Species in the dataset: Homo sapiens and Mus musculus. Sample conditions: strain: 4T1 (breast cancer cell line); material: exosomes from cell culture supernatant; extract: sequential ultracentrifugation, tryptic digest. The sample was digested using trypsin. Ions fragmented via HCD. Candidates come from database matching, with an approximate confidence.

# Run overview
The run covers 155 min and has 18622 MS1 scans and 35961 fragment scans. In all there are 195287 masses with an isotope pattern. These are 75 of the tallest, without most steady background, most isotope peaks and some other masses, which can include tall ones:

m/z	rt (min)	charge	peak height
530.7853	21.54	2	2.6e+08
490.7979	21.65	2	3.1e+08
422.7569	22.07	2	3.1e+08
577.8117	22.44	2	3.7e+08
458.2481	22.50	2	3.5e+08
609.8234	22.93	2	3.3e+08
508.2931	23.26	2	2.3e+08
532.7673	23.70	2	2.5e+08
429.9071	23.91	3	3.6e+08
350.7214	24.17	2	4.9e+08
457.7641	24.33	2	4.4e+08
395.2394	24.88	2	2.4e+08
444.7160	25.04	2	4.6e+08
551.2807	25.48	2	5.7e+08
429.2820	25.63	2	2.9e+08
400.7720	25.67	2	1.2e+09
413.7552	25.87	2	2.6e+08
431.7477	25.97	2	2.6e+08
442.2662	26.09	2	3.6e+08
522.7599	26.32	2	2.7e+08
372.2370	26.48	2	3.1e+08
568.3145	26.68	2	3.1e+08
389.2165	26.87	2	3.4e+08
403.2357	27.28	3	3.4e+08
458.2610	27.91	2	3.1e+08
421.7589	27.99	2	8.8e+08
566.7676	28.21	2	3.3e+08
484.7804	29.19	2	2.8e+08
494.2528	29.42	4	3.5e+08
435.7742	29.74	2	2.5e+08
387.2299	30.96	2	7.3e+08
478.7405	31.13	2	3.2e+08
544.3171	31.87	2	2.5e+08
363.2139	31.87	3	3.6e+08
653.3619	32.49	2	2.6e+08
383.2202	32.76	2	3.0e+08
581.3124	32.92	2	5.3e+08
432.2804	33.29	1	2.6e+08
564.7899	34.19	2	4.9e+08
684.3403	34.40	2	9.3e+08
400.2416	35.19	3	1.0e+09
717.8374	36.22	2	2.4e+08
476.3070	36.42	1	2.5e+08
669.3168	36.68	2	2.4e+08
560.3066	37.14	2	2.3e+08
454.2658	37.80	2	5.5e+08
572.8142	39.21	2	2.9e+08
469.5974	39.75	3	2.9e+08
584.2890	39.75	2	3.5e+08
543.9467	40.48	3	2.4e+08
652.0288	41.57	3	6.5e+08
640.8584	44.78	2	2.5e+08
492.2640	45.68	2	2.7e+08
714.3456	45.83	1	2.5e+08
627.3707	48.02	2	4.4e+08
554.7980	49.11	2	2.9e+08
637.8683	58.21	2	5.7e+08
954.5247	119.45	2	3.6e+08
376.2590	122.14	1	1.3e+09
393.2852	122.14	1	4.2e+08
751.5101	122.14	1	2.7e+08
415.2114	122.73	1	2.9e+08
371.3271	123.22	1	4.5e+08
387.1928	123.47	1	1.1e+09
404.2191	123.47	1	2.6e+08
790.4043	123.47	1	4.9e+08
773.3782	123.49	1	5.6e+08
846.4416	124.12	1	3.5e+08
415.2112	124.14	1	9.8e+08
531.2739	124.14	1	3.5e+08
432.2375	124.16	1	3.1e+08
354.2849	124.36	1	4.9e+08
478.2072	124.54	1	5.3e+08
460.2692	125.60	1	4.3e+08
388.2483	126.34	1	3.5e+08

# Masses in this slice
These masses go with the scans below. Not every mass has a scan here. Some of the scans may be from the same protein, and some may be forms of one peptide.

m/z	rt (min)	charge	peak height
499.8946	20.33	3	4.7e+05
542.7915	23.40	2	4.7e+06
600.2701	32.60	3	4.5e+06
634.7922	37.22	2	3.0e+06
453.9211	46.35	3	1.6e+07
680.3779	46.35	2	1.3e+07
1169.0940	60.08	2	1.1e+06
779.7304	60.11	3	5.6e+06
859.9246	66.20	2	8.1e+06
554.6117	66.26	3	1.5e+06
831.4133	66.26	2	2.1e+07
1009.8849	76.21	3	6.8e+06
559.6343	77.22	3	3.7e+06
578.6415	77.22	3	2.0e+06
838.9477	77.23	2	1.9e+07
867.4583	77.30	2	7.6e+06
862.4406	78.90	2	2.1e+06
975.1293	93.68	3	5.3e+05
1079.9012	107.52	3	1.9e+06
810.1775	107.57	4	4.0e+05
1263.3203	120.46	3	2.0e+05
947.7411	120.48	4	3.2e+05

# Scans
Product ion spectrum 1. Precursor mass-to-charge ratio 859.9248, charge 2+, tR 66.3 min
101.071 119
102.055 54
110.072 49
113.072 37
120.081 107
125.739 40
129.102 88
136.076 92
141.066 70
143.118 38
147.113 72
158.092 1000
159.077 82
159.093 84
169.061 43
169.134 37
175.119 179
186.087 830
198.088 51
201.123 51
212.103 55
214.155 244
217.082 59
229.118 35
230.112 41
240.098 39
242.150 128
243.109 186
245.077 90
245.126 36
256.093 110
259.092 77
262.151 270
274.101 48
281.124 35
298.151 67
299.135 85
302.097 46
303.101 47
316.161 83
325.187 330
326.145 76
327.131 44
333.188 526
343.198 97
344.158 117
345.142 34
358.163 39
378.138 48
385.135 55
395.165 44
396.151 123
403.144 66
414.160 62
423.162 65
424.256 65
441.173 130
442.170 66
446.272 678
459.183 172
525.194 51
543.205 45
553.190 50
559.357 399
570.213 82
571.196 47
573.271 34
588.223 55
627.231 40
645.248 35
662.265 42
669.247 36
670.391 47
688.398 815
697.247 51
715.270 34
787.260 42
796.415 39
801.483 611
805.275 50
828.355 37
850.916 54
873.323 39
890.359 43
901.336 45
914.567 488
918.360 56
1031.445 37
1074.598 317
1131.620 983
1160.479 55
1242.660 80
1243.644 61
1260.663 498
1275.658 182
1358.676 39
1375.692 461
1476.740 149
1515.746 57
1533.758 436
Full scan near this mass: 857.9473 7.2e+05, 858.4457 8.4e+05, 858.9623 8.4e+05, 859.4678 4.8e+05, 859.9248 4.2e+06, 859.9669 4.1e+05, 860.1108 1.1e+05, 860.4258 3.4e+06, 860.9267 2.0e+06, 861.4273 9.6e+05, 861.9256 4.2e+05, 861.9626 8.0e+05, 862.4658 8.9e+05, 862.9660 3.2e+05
Assigned peaks: Imm-E 102.06, internal GT-H2O 141.07, a2+ 158.09, internal GT 159.08, y1+ 175.12, b2+ 186.09, internal AGT-H2O 212.10, internal TD 217.08, internal AGT 230.11, b3+ 243.11, internal DE 245.08, y2-NH3+ 245.13, internal GTD-H2O 256.09, y2+ 262.15, internal GTD 274.10, internal DEG 302.10, y3-NH3+ 316.16, b4-H2O+ 326.15, y3+ 333.19, b4+ 344.16, internal AGTD 345.14, internal GTDE 403.14, b5-H2O+ 441.17, y4+ 446.27, b5+ 459.18, y5+ 559.36, b6-H2O+ 570.21, b6+ 588.22, b7-H2O+ 627.23, b7+ 645.25, y6-H2O+ 670.39, y6+ 688.40, y7+ 801.48, b8+ 805.28, precursor-H2O++ 850.92, y8+ 914.57, b9+ 918.36, b10+ 1031.45, y9+ 1074.60, y10+ 1131.62, b11+ 1160.48, y11-H2O+ 1242.66, y11-NH3+ 1243.64, y11+ 1260.66, y12+ 1375.69, y13+ 1476.74, y14-H2O+ 1515.75, y14+ 1533.76
Top candidate: (+57.02)-GAGTDEGC(+57.02)LIEILASR, 0.45

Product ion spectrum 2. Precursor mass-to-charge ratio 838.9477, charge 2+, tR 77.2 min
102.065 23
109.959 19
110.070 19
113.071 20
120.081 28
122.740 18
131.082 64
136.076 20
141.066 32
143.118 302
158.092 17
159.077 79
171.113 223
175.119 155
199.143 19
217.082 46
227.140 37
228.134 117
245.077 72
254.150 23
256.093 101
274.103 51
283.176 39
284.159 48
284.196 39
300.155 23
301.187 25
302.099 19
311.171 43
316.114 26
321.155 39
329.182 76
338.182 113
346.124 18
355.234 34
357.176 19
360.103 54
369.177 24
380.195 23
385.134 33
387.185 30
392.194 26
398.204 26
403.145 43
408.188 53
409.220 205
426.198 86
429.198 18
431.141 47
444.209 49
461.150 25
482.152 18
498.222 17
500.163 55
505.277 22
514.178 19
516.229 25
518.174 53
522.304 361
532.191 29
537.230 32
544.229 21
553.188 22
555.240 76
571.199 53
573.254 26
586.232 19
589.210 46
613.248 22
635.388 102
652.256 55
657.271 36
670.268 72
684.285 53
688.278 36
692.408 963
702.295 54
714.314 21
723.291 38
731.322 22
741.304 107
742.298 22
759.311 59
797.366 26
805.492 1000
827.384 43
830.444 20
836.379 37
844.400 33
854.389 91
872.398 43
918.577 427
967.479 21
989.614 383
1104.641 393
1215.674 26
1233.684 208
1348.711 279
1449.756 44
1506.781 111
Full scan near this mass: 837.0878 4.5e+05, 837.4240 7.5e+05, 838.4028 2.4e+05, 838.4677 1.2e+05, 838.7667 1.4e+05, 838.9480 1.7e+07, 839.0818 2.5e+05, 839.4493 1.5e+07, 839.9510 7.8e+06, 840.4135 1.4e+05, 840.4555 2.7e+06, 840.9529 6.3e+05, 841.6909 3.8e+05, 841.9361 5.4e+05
Assigned peaks: internal GT-CO 131.08, Imm-Y 136.08, internal GT-H2O 141.07, a2+ 143.12, y1-NH3+ 158.09, internal GT 159.08, b2+ 171.11, y1+ 175.12, internal TD 217.08, b3+ 228.13, internal DE 245.08, internal GTD-H2O 256.09, internal GTD 274.10, internal IIG 284.20, internal DAI 300.16, a4+ 301.19, b4-H2O+ 311.17, internal EDA 316.11, y2-NH3+ 321.16, b4+ 329.18, y2+ 338.18, internal TDE 346.12, internal AIIG 355.23, internal DED 360.10, internal LGTD 387.19, y3-NH3+ 392.19, internal GTDE 403.15, y3+ 409.22, b5-H2O+ 426.20, internal EDAI 429.20, internal DEDA 431.14, b5+ 444.21, internal TDED 461.15, y4-NH3+ 505.28, y4+ 522.30, b6-H2O+ 555.24, b6+ 573.25, y5+ 635.39, b7-H2O+ 670.27, b7+ 688.28, y6+ 692.41, a8+ 731.32, b8-H2O+ 741.30, b8+ 759.31, y7+ 805.49, a9+ 844.40, b9-H2O+ 854.39, b9+ 872.40, y8+ 918.58, b10-H2O+ 967.48, y9+ 989.61, y10+ 1104.64, y11-H2O+ 1215.67, y11+ 1233.68, y12+ 1348.71, y13+ 1449.76, y14+ 1506.78
Top candidate: GLGTDEDAIIGILAYR, 0.99

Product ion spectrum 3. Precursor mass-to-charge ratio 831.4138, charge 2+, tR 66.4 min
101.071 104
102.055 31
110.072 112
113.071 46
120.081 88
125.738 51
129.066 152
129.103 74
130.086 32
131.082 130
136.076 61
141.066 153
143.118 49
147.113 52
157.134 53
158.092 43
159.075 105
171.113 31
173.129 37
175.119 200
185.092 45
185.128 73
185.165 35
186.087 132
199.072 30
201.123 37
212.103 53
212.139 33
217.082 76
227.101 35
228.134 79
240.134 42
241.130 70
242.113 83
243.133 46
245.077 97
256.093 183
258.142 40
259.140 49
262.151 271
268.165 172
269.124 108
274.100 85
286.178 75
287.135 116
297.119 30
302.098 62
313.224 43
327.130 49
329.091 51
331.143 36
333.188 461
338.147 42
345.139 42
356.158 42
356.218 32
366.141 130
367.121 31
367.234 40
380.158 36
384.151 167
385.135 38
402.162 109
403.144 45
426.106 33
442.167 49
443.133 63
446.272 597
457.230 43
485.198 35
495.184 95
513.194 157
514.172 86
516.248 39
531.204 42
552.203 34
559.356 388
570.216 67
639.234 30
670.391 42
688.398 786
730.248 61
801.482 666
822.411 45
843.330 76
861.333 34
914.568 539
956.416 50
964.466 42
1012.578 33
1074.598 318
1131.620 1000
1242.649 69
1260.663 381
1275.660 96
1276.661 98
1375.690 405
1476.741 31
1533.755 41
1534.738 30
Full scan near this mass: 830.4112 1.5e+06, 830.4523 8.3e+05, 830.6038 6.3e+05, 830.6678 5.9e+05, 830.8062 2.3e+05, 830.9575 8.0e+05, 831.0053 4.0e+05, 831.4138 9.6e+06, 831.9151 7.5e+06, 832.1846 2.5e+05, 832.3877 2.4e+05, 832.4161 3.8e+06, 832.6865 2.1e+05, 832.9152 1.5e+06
Assigned peaks: a2+ 101.07, Imm-E 102.06, b2+ 129.07, internal GT-CO 131.08, internal GT-H2O 141.07, internal LA-CO 157.13, a3+ 158.09, internal GT 159.08, y1+ 175.12, internal LA 185.13, b3+ 186.09, internal TD-H2O 199.07, internal TD 217.08, internal IE 243.13, internal DE 245.08, a4+ 259.14, y2+ 262.15, b4-H2O+ 269.12, b4+ 287.14, internal DEG 302.10, internal GC(+57.02)L 331.14, y3+ 333.19, internal AGTD 345.14, internal LIE 356.22, b5-H2O+ 384.15, b5+ 402.16, internal GTDE 403.14, y4+ 446.27, b6-H2O+ 513.19, internal C(+57.02)LIE 516.25, b6+ 531.20, y5+ 559.36, b7-H2O+ 570.22, y6-H2O+ 670.39, y6+ 688.40, b8-H2O+ 730.25, y7+ 801.48, precursor-H2O++ 822.41, b9-H2O+ 843.33, b9+ 861.33, y8+ 914.57, b10-H2O+ 956.42, y9+ 1074.60, y10+ 1131.62, y11-H2O+ 1242.65, y11+ 1260.66, y12+ 1375.69, y13+ 1476.74, y14+ 1533.76
Top candidate: GAGTDEGC(+57.02)LIEILASR, 0.99

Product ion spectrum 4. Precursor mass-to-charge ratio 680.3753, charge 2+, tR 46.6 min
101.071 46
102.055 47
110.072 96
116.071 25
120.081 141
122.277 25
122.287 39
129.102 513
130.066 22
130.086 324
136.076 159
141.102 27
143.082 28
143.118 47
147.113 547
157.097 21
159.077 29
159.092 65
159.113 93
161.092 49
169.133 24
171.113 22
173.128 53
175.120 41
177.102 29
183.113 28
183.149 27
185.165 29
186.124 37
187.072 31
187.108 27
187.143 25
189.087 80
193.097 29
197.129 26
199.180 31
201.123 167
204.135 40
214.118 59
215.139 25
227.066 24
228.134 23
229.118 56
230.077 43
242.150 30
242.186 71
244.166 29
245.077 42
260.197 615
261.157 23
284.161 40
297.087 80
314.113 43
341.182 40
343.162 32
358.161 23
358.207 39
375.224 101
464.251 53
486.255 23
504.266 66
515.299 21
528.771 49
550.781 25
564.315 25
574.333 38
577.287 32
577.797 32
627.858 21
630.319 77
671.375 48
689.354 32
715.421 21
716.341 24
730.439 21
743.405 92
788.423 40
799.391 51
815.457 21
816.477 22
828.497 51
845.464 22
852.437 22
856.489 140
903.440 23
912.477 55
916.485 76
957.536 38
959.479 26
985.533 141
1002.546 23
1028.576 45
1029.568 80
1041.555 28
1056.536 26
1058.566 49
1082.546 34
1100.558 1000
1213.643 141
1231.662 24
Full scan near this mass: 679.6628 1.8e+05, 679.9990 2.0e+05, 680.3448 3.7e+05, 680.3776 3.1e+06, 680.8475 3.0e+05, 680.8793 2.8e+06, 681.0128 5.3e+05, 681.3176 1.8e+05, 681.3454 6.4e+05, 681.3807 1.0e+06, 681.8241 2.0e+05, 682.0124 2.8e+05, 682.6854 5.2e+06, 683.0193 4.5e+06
Assigned peaks: Imm-E 102.06, y1-H2O+ 129.10, y1-NH3+ 130.09, internal IG-CO 143.12, y1+ 147.11, a2+ 161.09, internal IG 171.11, internal TI-CO 187.14, b2+ 189.09, internal TI-H2O 197.13, internal DL-CO 201.12, internal TI 215.14, internal ED-H2O 227.07, internal DL 229.12, y2-H2O+ 242.19, internal ED 245.08, y2+ 260.20, b3-H2O+ 284.16, b4-H2O+ 341.18, internal IED 358.16, y3+ 375.22, y4-H2O+ 486.26, y4+ 504.27, b5+ 515.30, b10++ 550.78, y11-H2O++ 627.86, b6+ 630.32, precursor-H2O++ 671.38, y6+ 730.44, b7+ 743.41, a8+ 828.50, y7+ 845.46, b8+ 856.49, a9+ 957.54, b9+ 985.53, y9-NH3+ 1041.56, b10-H2O+ 1082.55, b10+ 1100.56, b11+ 1213.64
Top candidate: STIGRDLIEDLK, 0.99

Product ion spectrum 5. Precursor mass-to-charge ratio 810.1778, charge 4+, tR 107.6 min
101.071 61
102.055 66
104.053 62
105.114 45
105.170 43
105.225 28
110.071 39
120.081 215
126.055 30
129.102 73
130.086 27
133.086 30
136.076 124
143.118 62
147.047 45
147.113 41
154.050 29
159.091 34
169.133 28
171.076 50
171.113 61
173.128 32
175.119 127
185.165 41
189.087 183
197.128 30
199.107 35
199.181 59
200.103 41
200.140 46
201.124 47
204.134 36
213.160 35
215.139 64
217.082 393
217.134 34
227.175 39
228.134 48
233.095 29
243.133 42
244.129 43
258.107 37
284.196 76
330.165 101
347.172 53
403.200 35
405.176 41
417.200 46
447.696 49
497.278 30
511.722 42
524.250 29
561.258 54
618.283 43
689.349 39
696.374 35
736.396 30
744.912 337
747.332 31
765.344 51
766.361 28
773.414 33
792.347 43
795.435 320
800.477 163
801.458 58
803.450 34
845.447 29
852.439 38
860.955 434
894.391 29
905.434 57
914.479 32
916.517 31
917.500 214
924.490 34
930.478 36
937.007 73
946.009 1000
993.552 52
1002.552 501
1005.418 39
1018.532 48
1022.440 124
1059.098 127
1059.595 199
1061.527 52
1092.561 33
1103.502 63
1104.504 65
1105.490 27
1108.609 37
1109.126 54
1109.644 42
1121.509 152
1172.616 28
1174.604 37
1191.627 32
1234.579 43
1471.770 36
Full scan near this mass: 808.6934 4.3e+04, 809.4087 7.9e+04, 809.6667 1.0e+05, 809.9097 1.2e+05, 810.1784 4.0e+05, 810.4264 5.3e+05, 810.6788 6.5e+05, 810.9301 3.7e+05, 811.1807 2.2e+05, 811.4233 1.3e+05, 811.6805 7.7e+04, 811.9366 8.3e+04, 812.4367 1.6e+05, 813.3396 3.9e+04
Assigned peaks: Imm-Q 101.07, Imm-E 102.06, Imm-M 104.05, Imm-F 120.08, Imm-Y 136.08, internal LG-CO 143.12, internal LG 171.11, internal LS-CO 173.13, y1+ 175.12, internal VI-CO 185.17, a2+ 189.09, internal TP 199.11, internal IL-CO 199.18, internal QV-CO 200.14, internal LS 201.12, internal VI 213.16, internal EL-CO 215.14, b2+ 217.08, internal IL 227.18, internal QV 228.13, internal MT 233.10, internal EL 243.13, internal EQ 258.11, internal ILG 284.20, b3+ 330.17, internal GLMT 403.20, internal FEQ 405.18, b4+ 417.20, b6+ 618.28, internal PTVLYD 689.35, y11++ 696.37, y12-NH3++ 736.40, y12++ 744.91, b7-H2O+ 747.33, b7+ 765.34, y13++ 795.44, y6+ 800.48, y14-NH3++ 852.44, y14++ 860.96, b8+ 894.39, y15++ 917.50, y16-H2O++ 937.01, y16++ 946.01, y17-H2O++ 993.55, y17++ 1002.55, b9-NH3+ 1005.42, b9+ 1022.44, y18++ 1059.10, y18++ M+1 1059.60, y8-NH3+ 1061.53, b10-H2O+ 1103.50, b10-H2O+ M+1 1104.50, y19++ 1108.61, b10+ 1121.51, y9-NH3+ 1174.60, b11+ 1234.58, y12-NH3+ 1471.77
Top candidate: SELSSNFEQVILGLMTPTVLYDVQELRR, 0.99

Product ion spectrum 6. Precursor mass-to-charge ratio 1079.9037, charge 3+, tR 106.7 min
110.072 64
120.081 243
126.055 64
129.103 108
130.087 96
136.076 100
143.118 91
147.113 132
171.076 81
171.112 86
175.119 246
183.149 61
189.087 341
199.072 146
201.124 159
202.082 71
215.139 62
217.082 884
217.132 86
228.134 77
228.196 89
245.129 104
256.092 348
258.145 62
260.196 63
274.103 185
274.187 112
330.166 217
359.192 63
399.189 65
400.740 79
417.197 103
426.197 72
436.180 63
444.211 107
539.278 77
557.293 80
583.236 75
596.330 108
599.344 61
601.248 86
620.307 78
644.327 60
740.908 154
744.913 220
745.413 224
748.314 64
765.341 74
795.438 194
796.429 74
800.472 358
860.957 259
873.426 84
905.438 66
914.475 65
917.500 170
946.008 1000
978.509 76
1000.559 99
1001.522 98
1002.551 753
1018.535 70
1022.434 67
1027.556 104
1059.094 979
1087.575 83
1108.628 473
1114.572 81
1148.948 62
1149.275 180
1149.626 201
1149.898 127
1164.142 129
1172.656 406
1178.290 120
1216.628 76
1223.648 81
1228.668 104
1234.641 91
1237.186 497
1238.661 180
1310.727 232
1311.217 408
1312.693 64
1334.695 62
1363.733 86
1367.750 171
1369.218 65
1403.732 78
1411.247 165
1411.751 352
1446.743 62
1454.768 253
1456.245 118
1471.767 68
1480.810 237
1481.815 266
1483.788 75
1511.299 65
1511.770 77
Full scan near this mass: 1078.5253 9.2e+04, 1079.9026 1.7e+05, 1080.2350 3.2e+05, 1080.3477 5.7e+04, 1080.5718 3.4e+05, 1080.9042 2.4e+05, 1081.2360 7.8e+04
The same neutral mass as scan 5, at another charge. Shared peaks include that scan's y12++, y13++, y14++, y15++, y16++, y17++, y18++ and y19++.
Assigned peaks: Imm-F 120.08, Imm-Y 136.08, internal LG-CO 143.12, internal LG 171.11, y1+ 175.12, a2+ 189.09, b2-H2O+ 199.07, internal LS 201.12, internal SN 202.08, b2+ 217.08, internal QV 228.13, b3+ 330.17, b4-H2O+ 399.19, y6++ 400.74, b4+ 417.20, internal SSNF 436.18, y9++ 596.33, b6-NH3+ 601.25, y12++ 744.91, y12++ M+1 745.41, b7-NH3+ 748.31, b7+ 765.34, y13++ 795.44, y6+ 800.47, y14++ 860.96, y15++ 917.50, y16++ 946.01, y17++ 1002.55, b9+ 1022.43, y18++ 1059.09, y19++ 1108.63, y20-NH3++ 1164.14, y20++ 1172.66, y21-NH3++ 1228.67, y21++ 1237.19, y22++ 1310.73, y22++ M+1 1311.22, y23++ 1367.75, y24++ 1411.25, y24++ M+1 1411.75, y25++ 1454.77, y26++ 1511.30
Top candidate: SELSSNFEQVILGLMTPTVLYDVQELRR, 0.99

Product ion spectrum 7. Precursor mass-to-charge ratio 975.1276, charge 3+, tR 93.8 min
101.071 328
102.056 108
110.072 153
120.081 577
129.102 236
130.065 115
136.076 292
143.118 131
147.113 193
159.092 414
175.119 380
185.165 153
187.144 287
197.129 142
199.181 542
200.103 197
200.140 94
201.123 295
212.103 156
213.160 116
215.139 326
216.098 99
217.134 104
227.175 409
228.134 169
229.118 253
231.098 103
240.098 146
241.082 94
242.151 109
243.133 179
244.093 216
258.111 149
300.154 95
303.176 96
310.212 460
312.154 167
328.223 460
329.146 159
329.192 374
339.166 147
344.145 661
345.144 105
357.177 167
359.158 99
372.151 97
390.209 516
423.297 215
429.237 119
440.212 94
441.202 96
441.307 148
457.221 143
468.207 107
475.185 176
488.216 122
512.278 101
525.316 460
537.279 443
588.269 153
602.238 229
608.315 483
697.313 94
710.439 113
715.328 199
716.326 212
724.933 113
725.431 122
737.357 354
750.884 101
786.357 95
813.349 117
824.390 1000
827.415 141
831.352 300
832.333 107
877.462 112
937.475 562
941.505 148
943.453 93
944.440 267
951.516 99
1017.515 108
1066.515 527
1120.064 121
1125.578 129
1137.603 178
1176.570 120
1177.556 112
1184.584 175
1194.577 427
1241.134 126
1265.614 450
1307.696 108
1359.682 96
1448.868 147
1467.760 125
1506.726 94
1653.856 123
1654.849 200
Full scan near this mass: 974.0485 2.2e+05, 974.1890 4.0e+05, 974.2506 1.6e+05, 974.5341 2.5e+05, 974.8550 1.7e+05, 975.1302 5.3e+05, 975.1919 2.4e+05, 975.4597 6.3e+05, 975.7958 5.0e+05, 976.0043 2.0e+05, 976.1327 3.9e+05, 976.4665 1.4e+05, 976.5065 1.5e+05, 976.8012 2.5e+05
Assigned peaks: Imm-Q 101.07, Imm-E 102.06, Imm-F 120.08, y1+ 175.12, a2+ 201.12, b2+ 229.12, internal DIA 300.15, y2+ 303.18, internal AQE 329.15, b3+ 344.15, internal QDI 357.18, internal TEQ 359.16, internal QQD 372.15, y3+ 390.21, internal DDLM 475.19, internal DLMQ 488.22, y4+ 537.28, b5+ 588.27, y5+ 608.32, b6+ 716.33, y6+ 737.36, b7-H2O+ 813.35, y7+ 824.39, b7+ 831.35, y8+ 937.48, b8+ 944.44, y9+ 1066.52, y10-H2O+ 1176.57, y10-NH3+ 1177.56, y10+ 1194.58, y11+ 1265.61
Top candidate: IDDLMQDITEQQDIAQEISEAFSQR, 0.99

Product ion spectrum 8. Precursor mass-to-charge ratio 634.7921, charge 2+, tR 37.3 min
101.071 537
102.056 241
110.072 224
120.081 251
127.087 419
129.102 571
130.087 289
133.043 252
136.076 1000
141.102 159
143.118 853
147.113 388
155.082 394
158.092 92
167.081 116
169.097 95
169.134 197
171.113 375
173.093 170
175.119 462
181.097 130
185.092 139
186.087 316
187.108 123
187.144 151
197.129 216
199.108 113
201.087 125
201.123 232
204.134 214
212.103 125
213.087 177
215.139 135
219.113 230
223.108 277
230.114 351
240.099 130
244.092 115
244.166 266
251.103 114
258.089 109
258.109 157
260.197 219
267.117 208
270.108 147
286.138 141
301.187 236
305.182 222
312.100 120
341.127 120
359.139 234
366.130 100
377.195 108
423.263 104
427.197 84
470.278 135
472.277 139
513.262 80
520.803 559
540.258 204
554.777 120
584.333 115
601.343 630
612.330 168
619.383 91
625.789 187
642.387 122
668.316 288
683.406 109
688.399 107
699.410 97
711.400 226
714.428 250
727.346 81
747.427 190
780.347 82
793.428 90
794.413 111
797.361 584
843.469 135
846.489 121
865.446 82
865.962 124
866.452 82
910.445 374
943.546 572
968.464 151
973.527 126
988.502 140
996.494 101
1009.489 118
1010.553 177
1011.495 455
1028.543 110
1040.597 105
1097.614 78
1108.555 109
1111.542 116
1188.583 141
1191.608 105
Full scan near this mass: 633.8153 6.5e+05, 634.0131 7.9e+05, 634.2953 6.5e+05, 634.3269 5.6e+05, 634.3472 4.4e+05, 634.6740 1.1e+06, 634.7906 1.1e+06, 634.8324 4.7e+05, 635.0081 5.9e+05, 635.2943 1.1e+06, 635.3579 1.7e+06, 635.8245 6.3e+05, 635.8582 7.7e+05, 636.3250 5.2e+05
Assigned peaks: Imm-Q 101.07, Imm-E 102.06, a1+ 133.04, Imm-Y 136.08, y1-NH3+ 158.09, y1+ 175.12, b2+ 258.09, b3-H2O+ 341.13, b3+ 359.14, y3+ 377.20, y4+ 540.26, y9++ 554.78, precursor-H2O++ 625.79, y5+ 668.32, y6-NH3+ 780.35, y6+ 797.36, y7+ 910.45, y8+ 1011.50, y9+ 1108.56
Top candidate: C(+57.02)PTLEQYAMR, 0.99
Apparently also in the isolation window: VRPC(+57.02)VVYGGAEIGQQIR [z=3] - b4+ 513.26, y5+ 601.34, b5+ 612.33, b6+ 711.40, y6+ 714.43, y7+ 843.47, b9+ 988.50, y10+ 1028.54, b11+ 1188.58, y11+ 1191.61

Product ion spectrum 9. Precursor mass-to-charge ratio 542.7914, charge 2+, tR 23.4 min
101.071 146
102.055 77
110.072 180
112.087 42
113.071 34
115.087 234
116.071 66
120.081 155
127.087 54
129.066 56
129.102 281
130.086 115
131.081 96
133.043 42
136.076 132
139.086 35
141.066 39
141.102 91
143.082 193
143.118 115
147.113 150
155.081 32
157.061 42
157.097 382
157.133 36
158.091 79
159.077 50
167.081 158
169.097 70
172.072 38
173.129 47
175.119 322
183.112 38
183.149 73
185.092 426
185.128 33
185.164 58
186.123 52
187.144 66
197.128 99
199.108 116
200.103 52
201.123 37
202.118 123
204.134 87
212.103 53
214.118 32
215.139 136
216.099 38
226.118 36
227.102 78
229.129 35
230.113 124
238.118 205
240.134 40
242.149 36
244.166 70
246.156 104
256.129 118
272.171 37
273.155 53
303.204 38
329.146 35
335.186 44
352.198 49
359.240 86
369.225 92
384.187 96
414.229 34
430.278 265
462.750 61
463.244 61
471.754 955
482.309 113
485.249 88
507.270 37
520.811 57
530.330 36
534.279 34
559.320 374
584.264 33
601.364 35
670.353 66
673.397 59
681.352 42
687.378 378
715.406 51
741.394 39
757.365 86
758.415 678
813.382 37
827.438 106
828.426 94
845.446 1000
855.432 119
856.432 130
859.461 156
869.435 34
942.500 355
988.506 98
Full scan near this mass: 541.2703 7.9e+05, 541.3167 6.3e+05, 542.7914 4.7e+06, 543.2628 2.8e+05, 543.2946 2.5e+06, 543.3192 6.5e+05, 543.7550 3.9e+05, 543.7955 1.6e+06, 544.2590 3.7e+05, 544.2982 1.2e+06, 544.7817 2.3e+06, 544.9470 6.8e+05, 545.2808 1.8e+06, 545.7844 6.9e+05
Assigned peaks: Imm-Q 101.07, Imm-E 102.06, Imm-R-NH3 112.09, a2+ 115.09, internal SA-CO 131.08, internal SA-H2O 141.07, internal AP-CO 141.10, b2+ 143.08, internal PS-CO 157.10, internal AL-CO 157.13, y1-NH3+ 158.09, internal SA 159.08, internal PS-H2O 167.08, internal AP 169.10, y1+ 175.12, internal PS 185.09, internal AL 185.13, internal AQ 200.10, y2-NH3+ 229.13, internal APS-H2O 238.12, b3+ 240.13, y2+ 246.16, internal APS 256.13, internal AQE 329.15, y6-H2O++ 335.19, y3+ 359.24, internal PSAQ 384.19, y4+ 430.28, y9-H2O++ 462.75, y9-NH3++ 463.24, y9++ 471.75, y10++ 507.27, precursor-NH3++ 534.28, y5+ 559.32, internal PSAQEA 584.26, y6-NH3+ 670.35, y6+ 687.38, y7-NH3+ 741.39, y7+ 758.42, y8-H2O+ 827.44, y8-NH3+ 828.43, y8+ 845.45, y9+ 942.50
Top candidate: AAPSAQEALAR, 0.99
Apparently also in the isolation window: EIQNAVQGVK [z=2] - y1+ 147.11, y3+ 303.20, y5+ 530.33, y6+ 601.36, y7+ 715.41

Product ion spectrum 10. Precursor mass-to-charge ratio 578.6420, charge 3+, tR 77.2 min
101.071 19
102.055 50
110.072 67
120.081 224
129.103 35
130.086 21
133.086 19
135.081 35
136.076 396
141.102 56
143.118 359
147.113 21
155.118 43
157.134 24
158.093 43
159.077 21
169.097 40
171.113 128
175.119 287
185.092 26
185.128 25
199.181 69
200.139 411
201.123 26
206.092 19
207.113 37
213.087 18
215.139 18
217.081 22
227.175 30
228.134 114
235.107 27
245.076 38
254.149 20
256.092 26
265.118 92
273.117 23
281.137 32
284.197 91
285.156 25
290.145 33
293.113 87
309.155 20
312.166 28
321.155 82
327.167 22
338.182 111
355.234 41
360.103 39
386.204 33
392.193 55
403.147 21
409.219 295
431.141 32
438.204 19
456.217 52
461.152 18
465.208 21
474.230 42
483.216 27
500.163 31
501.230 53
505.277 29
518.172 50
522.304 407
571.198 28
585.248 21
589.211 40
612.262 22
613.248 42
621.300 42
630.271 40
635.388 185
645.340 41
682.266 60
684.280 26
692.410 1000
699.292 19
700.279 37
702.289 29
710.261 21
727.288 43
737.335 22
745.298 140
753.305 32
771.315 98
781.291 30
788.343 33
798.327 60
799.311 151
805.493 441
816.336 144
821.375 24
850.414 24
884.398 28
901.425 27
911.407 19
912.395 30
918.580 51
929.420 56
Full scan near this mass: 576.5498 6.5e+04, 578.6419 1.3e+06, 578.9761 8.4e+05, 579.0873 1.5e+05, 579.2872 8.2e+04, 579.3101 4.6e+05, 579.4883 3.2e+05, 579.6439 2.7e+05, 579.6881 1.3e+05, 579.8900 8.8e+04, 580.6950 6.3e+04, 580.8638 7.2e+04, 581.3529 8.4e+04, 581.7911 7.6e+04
Assigned peaks: Imm-E 102.06, Imm-Y 136.08, internal LG-CO 143.12, internal AI-CO 157.13, y1-NH3+ 158.09, internal GT 159.08, internal LG 171.11, y1+ 175.12, internal AI 185.13, internal II-CO 199.18, a2+ 200.14, internal AY-CO 207.11, internal TD 217.08, internal II 227.18, b2+ 228.13, internal AY 235.11, internal DE 245.08, internal IIG 284.20, b3+ 285.16, y2-NH3+ 321.16, y2+ 338.18, internal AIIG 355.23, internal DED 360.10, b4+ 386.20, y3-NH3+ 392.19, internal GTDE 403.15, y3+ 409.22, internal DEDA 431.14, internal TDED 461.15, b5-H2O+ 483.22, b5+ 501.23, y4-NH3+ 505.28, y4+ 522.30, b6-H2O+ 612.26, b6+ 630.27, y5+ 635.39, y6+ 692.41, b7-H2O+ 727.29, b7+ 745.30, a8+ 788.34, b8-H2O+ 798.33, y7+ 805.49, b8+ 816.34, a9+ 901.43, b9-H2O+ 911.41, y8+ 918.58, b9+ 929.42
Top candidate: (+57.02)-GLGTDEDAIIGILAYR, 0.50; else GLGTD(+57.02)EDAIIGILAYR, 0.05

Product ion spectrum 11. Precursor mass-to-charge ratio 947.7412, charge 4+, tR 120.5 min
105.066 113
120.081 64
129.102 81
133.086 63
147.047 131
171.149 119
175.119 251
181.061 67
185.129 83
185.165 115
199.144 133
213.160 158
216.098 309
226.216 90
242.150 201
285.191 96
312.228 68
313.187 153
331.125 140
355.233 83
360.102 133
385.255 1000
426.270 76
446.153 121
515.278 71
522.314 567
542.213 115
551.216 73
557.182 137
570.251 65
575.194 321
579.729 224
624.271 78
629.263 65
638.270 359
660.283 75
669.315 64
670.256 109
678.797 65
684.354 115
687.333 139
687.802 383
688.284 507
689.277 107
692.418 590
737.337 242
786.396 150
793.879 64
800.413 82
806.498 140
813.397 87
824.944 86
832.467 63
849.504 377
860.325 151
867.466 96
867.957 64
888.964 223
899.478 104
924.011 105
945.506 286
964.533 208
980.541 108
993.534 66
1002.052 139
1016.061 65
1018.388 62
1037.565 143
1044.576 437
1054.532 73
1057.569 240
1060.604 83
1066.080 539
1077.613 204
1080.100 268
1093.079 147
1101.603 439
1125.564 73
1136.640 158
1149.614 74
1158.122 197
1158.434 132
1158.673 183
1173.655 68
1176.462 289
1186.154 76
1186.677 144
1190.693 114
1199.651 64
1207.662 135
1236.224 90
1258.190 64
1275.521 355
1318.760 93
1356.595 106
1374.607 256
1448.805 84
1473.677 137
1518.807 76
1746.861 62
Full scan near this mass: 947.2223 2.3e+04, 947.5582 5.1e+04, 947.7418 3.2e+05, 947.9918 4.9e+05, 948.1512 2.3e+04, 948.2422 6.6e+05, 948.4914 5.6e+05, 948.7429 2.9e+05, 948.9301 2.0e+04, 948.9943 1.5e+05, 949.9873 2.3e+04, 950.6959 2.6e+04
Assigned peaks: internal VV-CO 171.15, y1+ 175.12, internal LA 185.13, internal VL-CO 185.17, internal VV 199.14, internal VL 213.16, b2+ 216.10, internal QL 242.15, internal VVL 312.23, internal LAGA 313.19, b3+ 331.13, internal QLL 355.23, internal DDE 360.10, y3+ 385.26, b4+ 446.15, y4+ 522.31, b5-H2O+ 557.18, b5+ 575.19, a6+ 660.28, b6+ 688.28, y6+ 692.42, y7-NH3+ 832.47, y7+ 849.50, b8+ 860.33, y15++ 888.96, y16++ 945.51, y8+ 964.53, y17-NH3++ 993.53, y17++ 1002.05, b10+ 1018.39, y18++ 1037.57, y19-NH3++ 1057.57, y9-NH3+ 1060.60, y19++ 1066.08, y9+ 1077.61, y20-NH3++ 1093.08, y20++ 1101.60, y21-NH3++ 1149.61, y21++ 1158.12, b12+ 1176.46, y10+ 1190.69, y22++ 1207.66, b13+ 1275.52, y11+ 1318.76, b14-H2O+ 1356.60, b14+ 1374.61, b15+ 1473.68
Top candidate: SQDDEIGDGTTGVVVLAGALLEEAEQLLDR(+0.98)GIHPIR, 0.90

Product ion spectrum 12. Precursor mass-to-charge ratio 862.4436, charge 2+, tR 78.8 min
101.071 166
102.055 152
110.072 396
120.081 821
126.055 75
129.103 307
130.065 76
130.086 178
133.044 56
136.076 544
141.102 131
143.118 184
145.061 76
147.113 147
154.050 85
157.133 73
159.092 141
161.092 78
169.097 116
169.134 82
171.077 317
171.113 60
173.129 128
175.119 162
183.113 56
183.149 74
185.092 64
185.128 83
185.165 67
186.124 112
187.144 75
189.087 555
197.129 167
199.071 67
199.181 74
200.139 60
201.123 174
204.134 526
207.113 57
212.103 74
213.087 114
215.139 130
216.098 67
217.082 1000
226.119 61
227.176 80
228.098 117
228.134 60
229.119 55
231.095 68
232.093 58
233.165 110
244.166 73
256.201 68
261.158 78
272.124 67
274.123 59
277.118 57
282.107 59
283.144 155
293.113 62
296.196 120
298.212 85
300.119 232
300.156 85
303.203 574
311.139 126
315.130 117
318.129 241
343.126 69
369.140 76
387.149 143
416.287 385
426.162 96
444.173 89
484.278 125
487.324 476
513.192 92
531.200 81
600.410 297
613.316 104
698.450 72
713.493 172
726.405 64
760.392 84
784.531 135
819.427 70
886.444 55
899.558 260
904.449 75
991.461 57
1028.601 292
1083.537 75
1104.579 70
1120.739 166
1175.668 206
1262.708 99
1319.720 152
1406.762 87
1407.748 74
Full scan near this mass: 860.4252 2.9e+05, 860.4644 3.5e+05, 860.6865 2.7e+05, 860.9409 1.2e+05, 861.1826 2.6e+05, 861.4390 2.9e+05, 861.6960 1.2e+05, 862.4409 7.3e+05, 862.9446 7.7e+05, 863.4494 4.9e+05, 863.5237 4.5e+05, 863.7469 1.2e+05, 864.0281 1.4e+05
Assigned peaks: none made
Top candidate: no reliable match

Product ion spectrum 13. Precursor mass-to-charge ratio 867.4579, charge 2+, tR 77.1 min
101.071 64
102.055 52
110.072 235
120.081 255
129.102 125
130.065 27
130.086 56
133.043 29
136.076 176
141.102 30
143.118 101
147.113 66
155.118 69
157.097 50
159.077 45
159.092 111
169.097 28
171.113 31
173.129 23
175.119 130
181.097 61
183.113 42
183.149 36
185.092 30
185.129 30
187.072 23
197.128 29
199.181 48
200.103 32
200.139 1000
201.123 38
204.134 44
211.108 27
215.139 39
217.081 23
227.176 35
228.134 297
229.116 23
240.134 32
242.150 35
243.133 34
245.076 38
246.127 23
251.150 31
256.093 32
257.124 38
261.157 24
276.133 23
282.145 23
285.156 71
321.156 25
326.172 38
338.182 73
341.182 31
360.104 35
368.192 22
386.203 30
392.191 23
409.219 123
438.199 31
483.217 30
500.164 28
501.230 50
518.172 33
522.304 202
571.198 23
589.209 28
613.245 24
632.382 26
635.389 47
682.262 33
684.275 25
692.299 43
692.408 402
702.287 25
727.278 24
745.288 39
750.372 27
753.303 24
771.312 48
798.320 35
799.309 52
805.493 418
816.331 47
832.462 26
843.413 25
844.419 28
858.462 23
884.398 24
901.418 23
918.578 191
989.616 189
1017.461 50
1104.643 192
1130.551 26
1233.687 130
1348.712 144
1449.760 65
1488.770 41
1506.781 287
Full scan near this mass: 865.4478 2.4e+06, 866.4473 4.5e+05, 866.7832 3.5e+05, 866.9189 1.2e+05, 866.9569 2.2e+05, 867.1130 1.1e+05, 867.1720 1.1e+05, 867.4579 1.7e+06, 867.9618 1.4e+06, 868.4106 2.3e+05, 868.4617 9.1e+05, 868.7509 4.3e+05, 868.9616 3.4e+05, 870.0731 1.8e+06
Relative to scan 2, the neutral mass is about 57.02 Da heavier. Recurring here: that scan's y7+, y8+, y9+, y10+, y11+, y12+, y13+ and y14+. Shifted by that mass: that scan's b2+ to 228.13, b3+ to 285.16, b4+ to 386.20, b5+ to 501.23, b8+ to 816.33.
Assigned peaks: Imm-E 102.06, Imm-Y 136.08, internal LG-CO 143.12, internal GT 159.08, internal LG 171.11, y1+ 175.12, internal AI 185.13, internal DA 187.07, internal II-CO 199.18, a2+ 200.14, internal TD 217.08, internal II 227.18, b2+ 228.13, internal DE 245.08, b3+ 285.16, y2-NH3+ 321.16, y2+ 338.18, internal DED 360.10, b4-H2O+ 368.19, b4+ 386.20, y3-NH3+ 392.19, y3+ 409.22, b5-H2O+ 483.22, b5+ 501.23, y4+ 522.30, y5+ 635.39, y6+ 692.41, b8-H2O+ 798.32, y7+ 805.49, b8+ 816.33, y8+ 918.58, y9+ 989.62, y10+ 1104.64, y11+ 1233.69, y12+ 1348.71, y13+ 1449.76, y14-H2O+ 1488.77, y14+ 1506.78
Top candidate: (+57.02)-GLGTDEDAIIGILAYR, 0.55

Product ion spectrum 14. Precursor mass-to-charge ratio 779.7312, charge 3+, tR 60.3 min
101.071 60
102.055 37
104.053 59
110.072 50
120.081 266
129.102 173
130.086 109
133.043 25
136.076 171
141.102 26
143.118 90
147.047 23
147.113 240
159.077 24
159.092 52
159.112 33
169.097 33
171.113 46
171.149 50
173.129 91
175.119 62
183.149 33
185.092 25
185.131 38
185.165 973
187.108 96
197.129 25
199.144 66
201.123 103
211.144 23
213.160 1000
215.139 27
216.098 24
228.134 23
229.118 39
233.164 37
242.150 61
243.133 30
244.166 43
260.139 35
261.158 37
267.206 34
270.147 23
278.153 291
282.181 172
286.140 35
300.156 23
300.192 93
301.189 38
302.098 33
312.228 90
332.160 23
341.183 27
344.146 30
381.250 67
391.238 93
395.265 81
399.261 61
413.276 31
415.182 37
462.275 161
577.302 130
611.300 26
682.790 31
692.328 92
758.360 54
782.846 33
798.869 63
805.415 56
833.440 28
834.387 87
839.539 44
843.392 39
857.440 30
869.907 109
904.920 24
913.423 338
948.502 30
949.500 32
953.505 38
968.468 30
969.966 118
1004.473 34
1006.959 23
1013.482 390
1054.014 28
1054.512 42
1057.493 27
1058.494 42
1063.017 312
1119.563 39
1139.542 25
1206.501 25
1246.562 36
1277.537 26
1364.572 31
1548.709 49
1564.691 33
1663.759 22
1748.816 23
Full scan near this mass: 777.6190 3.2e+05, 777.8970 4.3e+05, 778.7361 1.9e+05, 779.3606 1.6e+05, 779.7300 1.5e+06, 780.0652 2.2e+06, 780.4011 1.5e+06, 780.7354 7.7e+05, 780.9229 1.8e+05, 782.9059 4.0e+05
Assigned peaks: Imm-E 102.06, Imm-M 104.05, y1-H2O+ 129.10, y1-NH3+ 130.09, Imm-Y 136.08, y1+ 147.11, internal SA 159.08, internal VS-CO 159.11, internal VS-H2O 169.10, internal SL-CO 173.13, a2+ 185.17, internal VS 187.11, internal SL 201.12, b2+ 213.16, internal LD 229.12, y2+ 278.15, internal LVS-H2O 282.18, internal DAL 300.16, internal LVS 300.19, internal DEG 302.10, b3+ 312.23, internal LDD 344.15, b4-H2O+ 381.25, y3+ 391.24, b4+ 399.26, internal LVSL 413.28, internal LDDA 415.18, y4+ 462.28, y5+ 577.30, y6+ 692.33, y14++ 798.87, y7+ 805.42, y15++ 834.39, y16++ 869.91, y17++ 913.42, y8+ 968.47, y18++ 969.97, y19-H2O++ 1004.47, y19++ 1013.48, y20-H2O++ 1054.01, y20-H2O++ M+1 1054.51, y20++ 1063.02, y21++ 1119.56, y10+ 1139.54
Top candidate: VLVSLSAAGRDEGNYLDDALMK, 0.99

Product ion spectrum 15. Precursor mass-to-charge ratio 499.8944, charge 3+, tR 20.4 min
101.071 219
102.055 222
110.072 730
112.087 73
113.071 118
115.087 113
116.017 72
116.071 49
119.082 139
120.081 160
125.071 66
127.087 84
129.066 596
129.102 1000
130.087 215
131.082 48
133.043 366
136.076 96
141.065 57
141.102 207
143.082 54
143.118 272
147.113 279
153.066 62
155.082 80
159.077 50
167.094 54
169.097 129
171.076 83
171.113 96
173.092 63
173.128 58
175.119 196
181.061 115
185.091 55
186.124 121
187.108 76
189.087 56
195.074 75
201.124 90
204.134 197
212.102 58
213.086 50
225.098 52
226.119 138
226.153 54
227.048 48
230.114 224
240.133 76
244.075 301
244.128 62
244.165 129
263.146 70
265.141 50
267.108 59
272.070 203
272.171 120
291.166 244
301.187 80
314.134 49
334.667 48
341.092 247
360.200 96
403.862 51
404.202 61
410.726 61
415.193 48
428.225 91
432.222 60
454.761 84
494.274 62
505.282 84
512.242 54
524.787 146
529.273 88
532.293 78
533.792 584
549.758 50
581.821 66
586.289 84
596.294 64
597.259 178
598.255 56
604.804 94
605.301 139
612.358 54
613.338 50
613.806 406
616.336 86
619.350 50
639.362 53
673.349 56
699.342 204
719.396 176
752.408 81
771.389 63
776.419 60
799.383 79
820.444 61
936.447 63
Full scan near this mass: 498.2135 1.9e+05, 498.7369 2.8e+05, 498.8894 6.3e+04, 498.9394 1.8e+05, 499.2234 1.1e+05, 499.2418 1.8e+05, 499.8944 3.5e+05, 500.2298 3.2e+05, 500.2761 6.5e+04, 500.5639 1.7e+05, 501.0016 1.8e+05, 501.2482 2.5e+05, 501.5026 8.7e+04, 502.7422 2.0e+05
Assigned peaks: Imm-Q 101.07, Imm-H 110.07, Imm-R-NH3 112.09, y1-H2O+ 129.10, y1-NH3+ 130.09, Imm-C(cam) 133.04, y1+ 147.11, y2-H2O+ 186.12, y2-NH3+ 187.11, y2+ 204.13, a2+ 244.08, b2+ 272.07, y3+ 291.17, y4+ 428.23, y8++ 454.76, y9++ 505.28, y10-H2O++ 524.79, y10++ 533.79, y11-H2O++ 604.80, y11-H2O++ M+1 605.30, y11++ 613.81, y7+ 752.41
Top candidate: (-17.03)-QC(+57.02)C(+57.02)GTRPQVHSGK, 0.99

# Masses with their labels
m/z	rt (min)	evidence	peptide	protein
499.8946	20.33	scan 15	(-17.03)-QC(+57.02)C(+57.02)GTRPQVHSGK	Slc30a1
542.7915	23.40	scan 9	AAPSAQEALAR	Chmp4c
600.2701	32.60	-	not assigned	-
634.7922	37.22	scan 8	C(+57.02)PTLEQYAMR	Cct5
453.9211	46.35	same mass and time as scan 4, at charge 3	STIGRDLIEDLK	Anxa4
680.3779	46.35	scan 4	STIGRDLIEDLK	Anxa4
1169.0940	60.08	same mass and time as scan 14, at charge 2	VLVSLSAAGRDEGNYLDDALMK	Anxa4
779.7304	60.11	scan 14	VLVSLSAAGRDEGNYLDDALMK	Anxa4
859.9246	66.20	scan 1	(+57.02)-GAGTDEGC(+57.02)LIEILASR (only a guess)	Anxa4, if the peptide is right
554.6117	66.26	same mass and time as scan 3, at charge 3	GAGTDEGC(+57.02)LIEILASR	Anxa4
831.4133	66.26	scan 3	GAGTDEGC(+57.02)LIEILASR	Anxa4
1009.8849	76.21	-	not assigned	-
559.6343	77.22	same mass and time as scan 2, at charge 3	GLGTDEDAIIGILAYR	Anxa4
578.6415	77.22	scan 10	(+57.02)-GLGTDEDAIIGILAYR (only a guess)	Anxa4, if the peptide is right
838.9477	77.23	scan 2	GLGTDEDAIIGILAYR	Anxa4
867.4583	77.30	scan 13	(+57.02)-GLGTDEDAIIGILAYR (uncertain)	Anxa4, if the peptide is right
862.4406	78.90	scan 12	not assigned	-
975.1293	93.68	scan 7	IDDLMQDITEQQDIAQEISEAFSQR	Chmp4c
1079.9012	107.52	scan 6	SELSSNFEQVILGLMTPTVLYDVQELRR	Anxa4
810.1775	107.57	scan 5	SELSSNFEQVILGLMTPTVLYDVQELRR	Anxa4
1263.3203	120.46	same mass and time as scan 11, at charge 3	SQDDEIGDGTTGVVVLAGALLEEAEQLLDR(+0.98)GIHPIR	Cct5
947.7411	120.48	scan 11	SQDDEIGDGTTGVVVLAGALLEEAEQLLDR(+0.98)GIHPIR	Cct5

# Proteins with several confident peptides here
- Scans 2, 3, 4, 5, 6 and 14: 5 peptides of Annexin A4 (Anxa4, P97429). These scans cover residues 29-44, 58-97, 101-116 and 151-172 of its 319 residues. Scans 1, 10 and 13 may belong here too.
- Scans 7 and 9: 2 peptides of Charged multivesicular body protein 4c (Chmp4c, Q9D7F7). These scans cover residues 18-28 and 128-152 of its 232 residues.
- Scans 8 and 11: 2 peptides of T-complex protein 1 subunit epsilon (Cct5, P80316). These scans cover residues 97-132 and 440-449 of its 541 residues.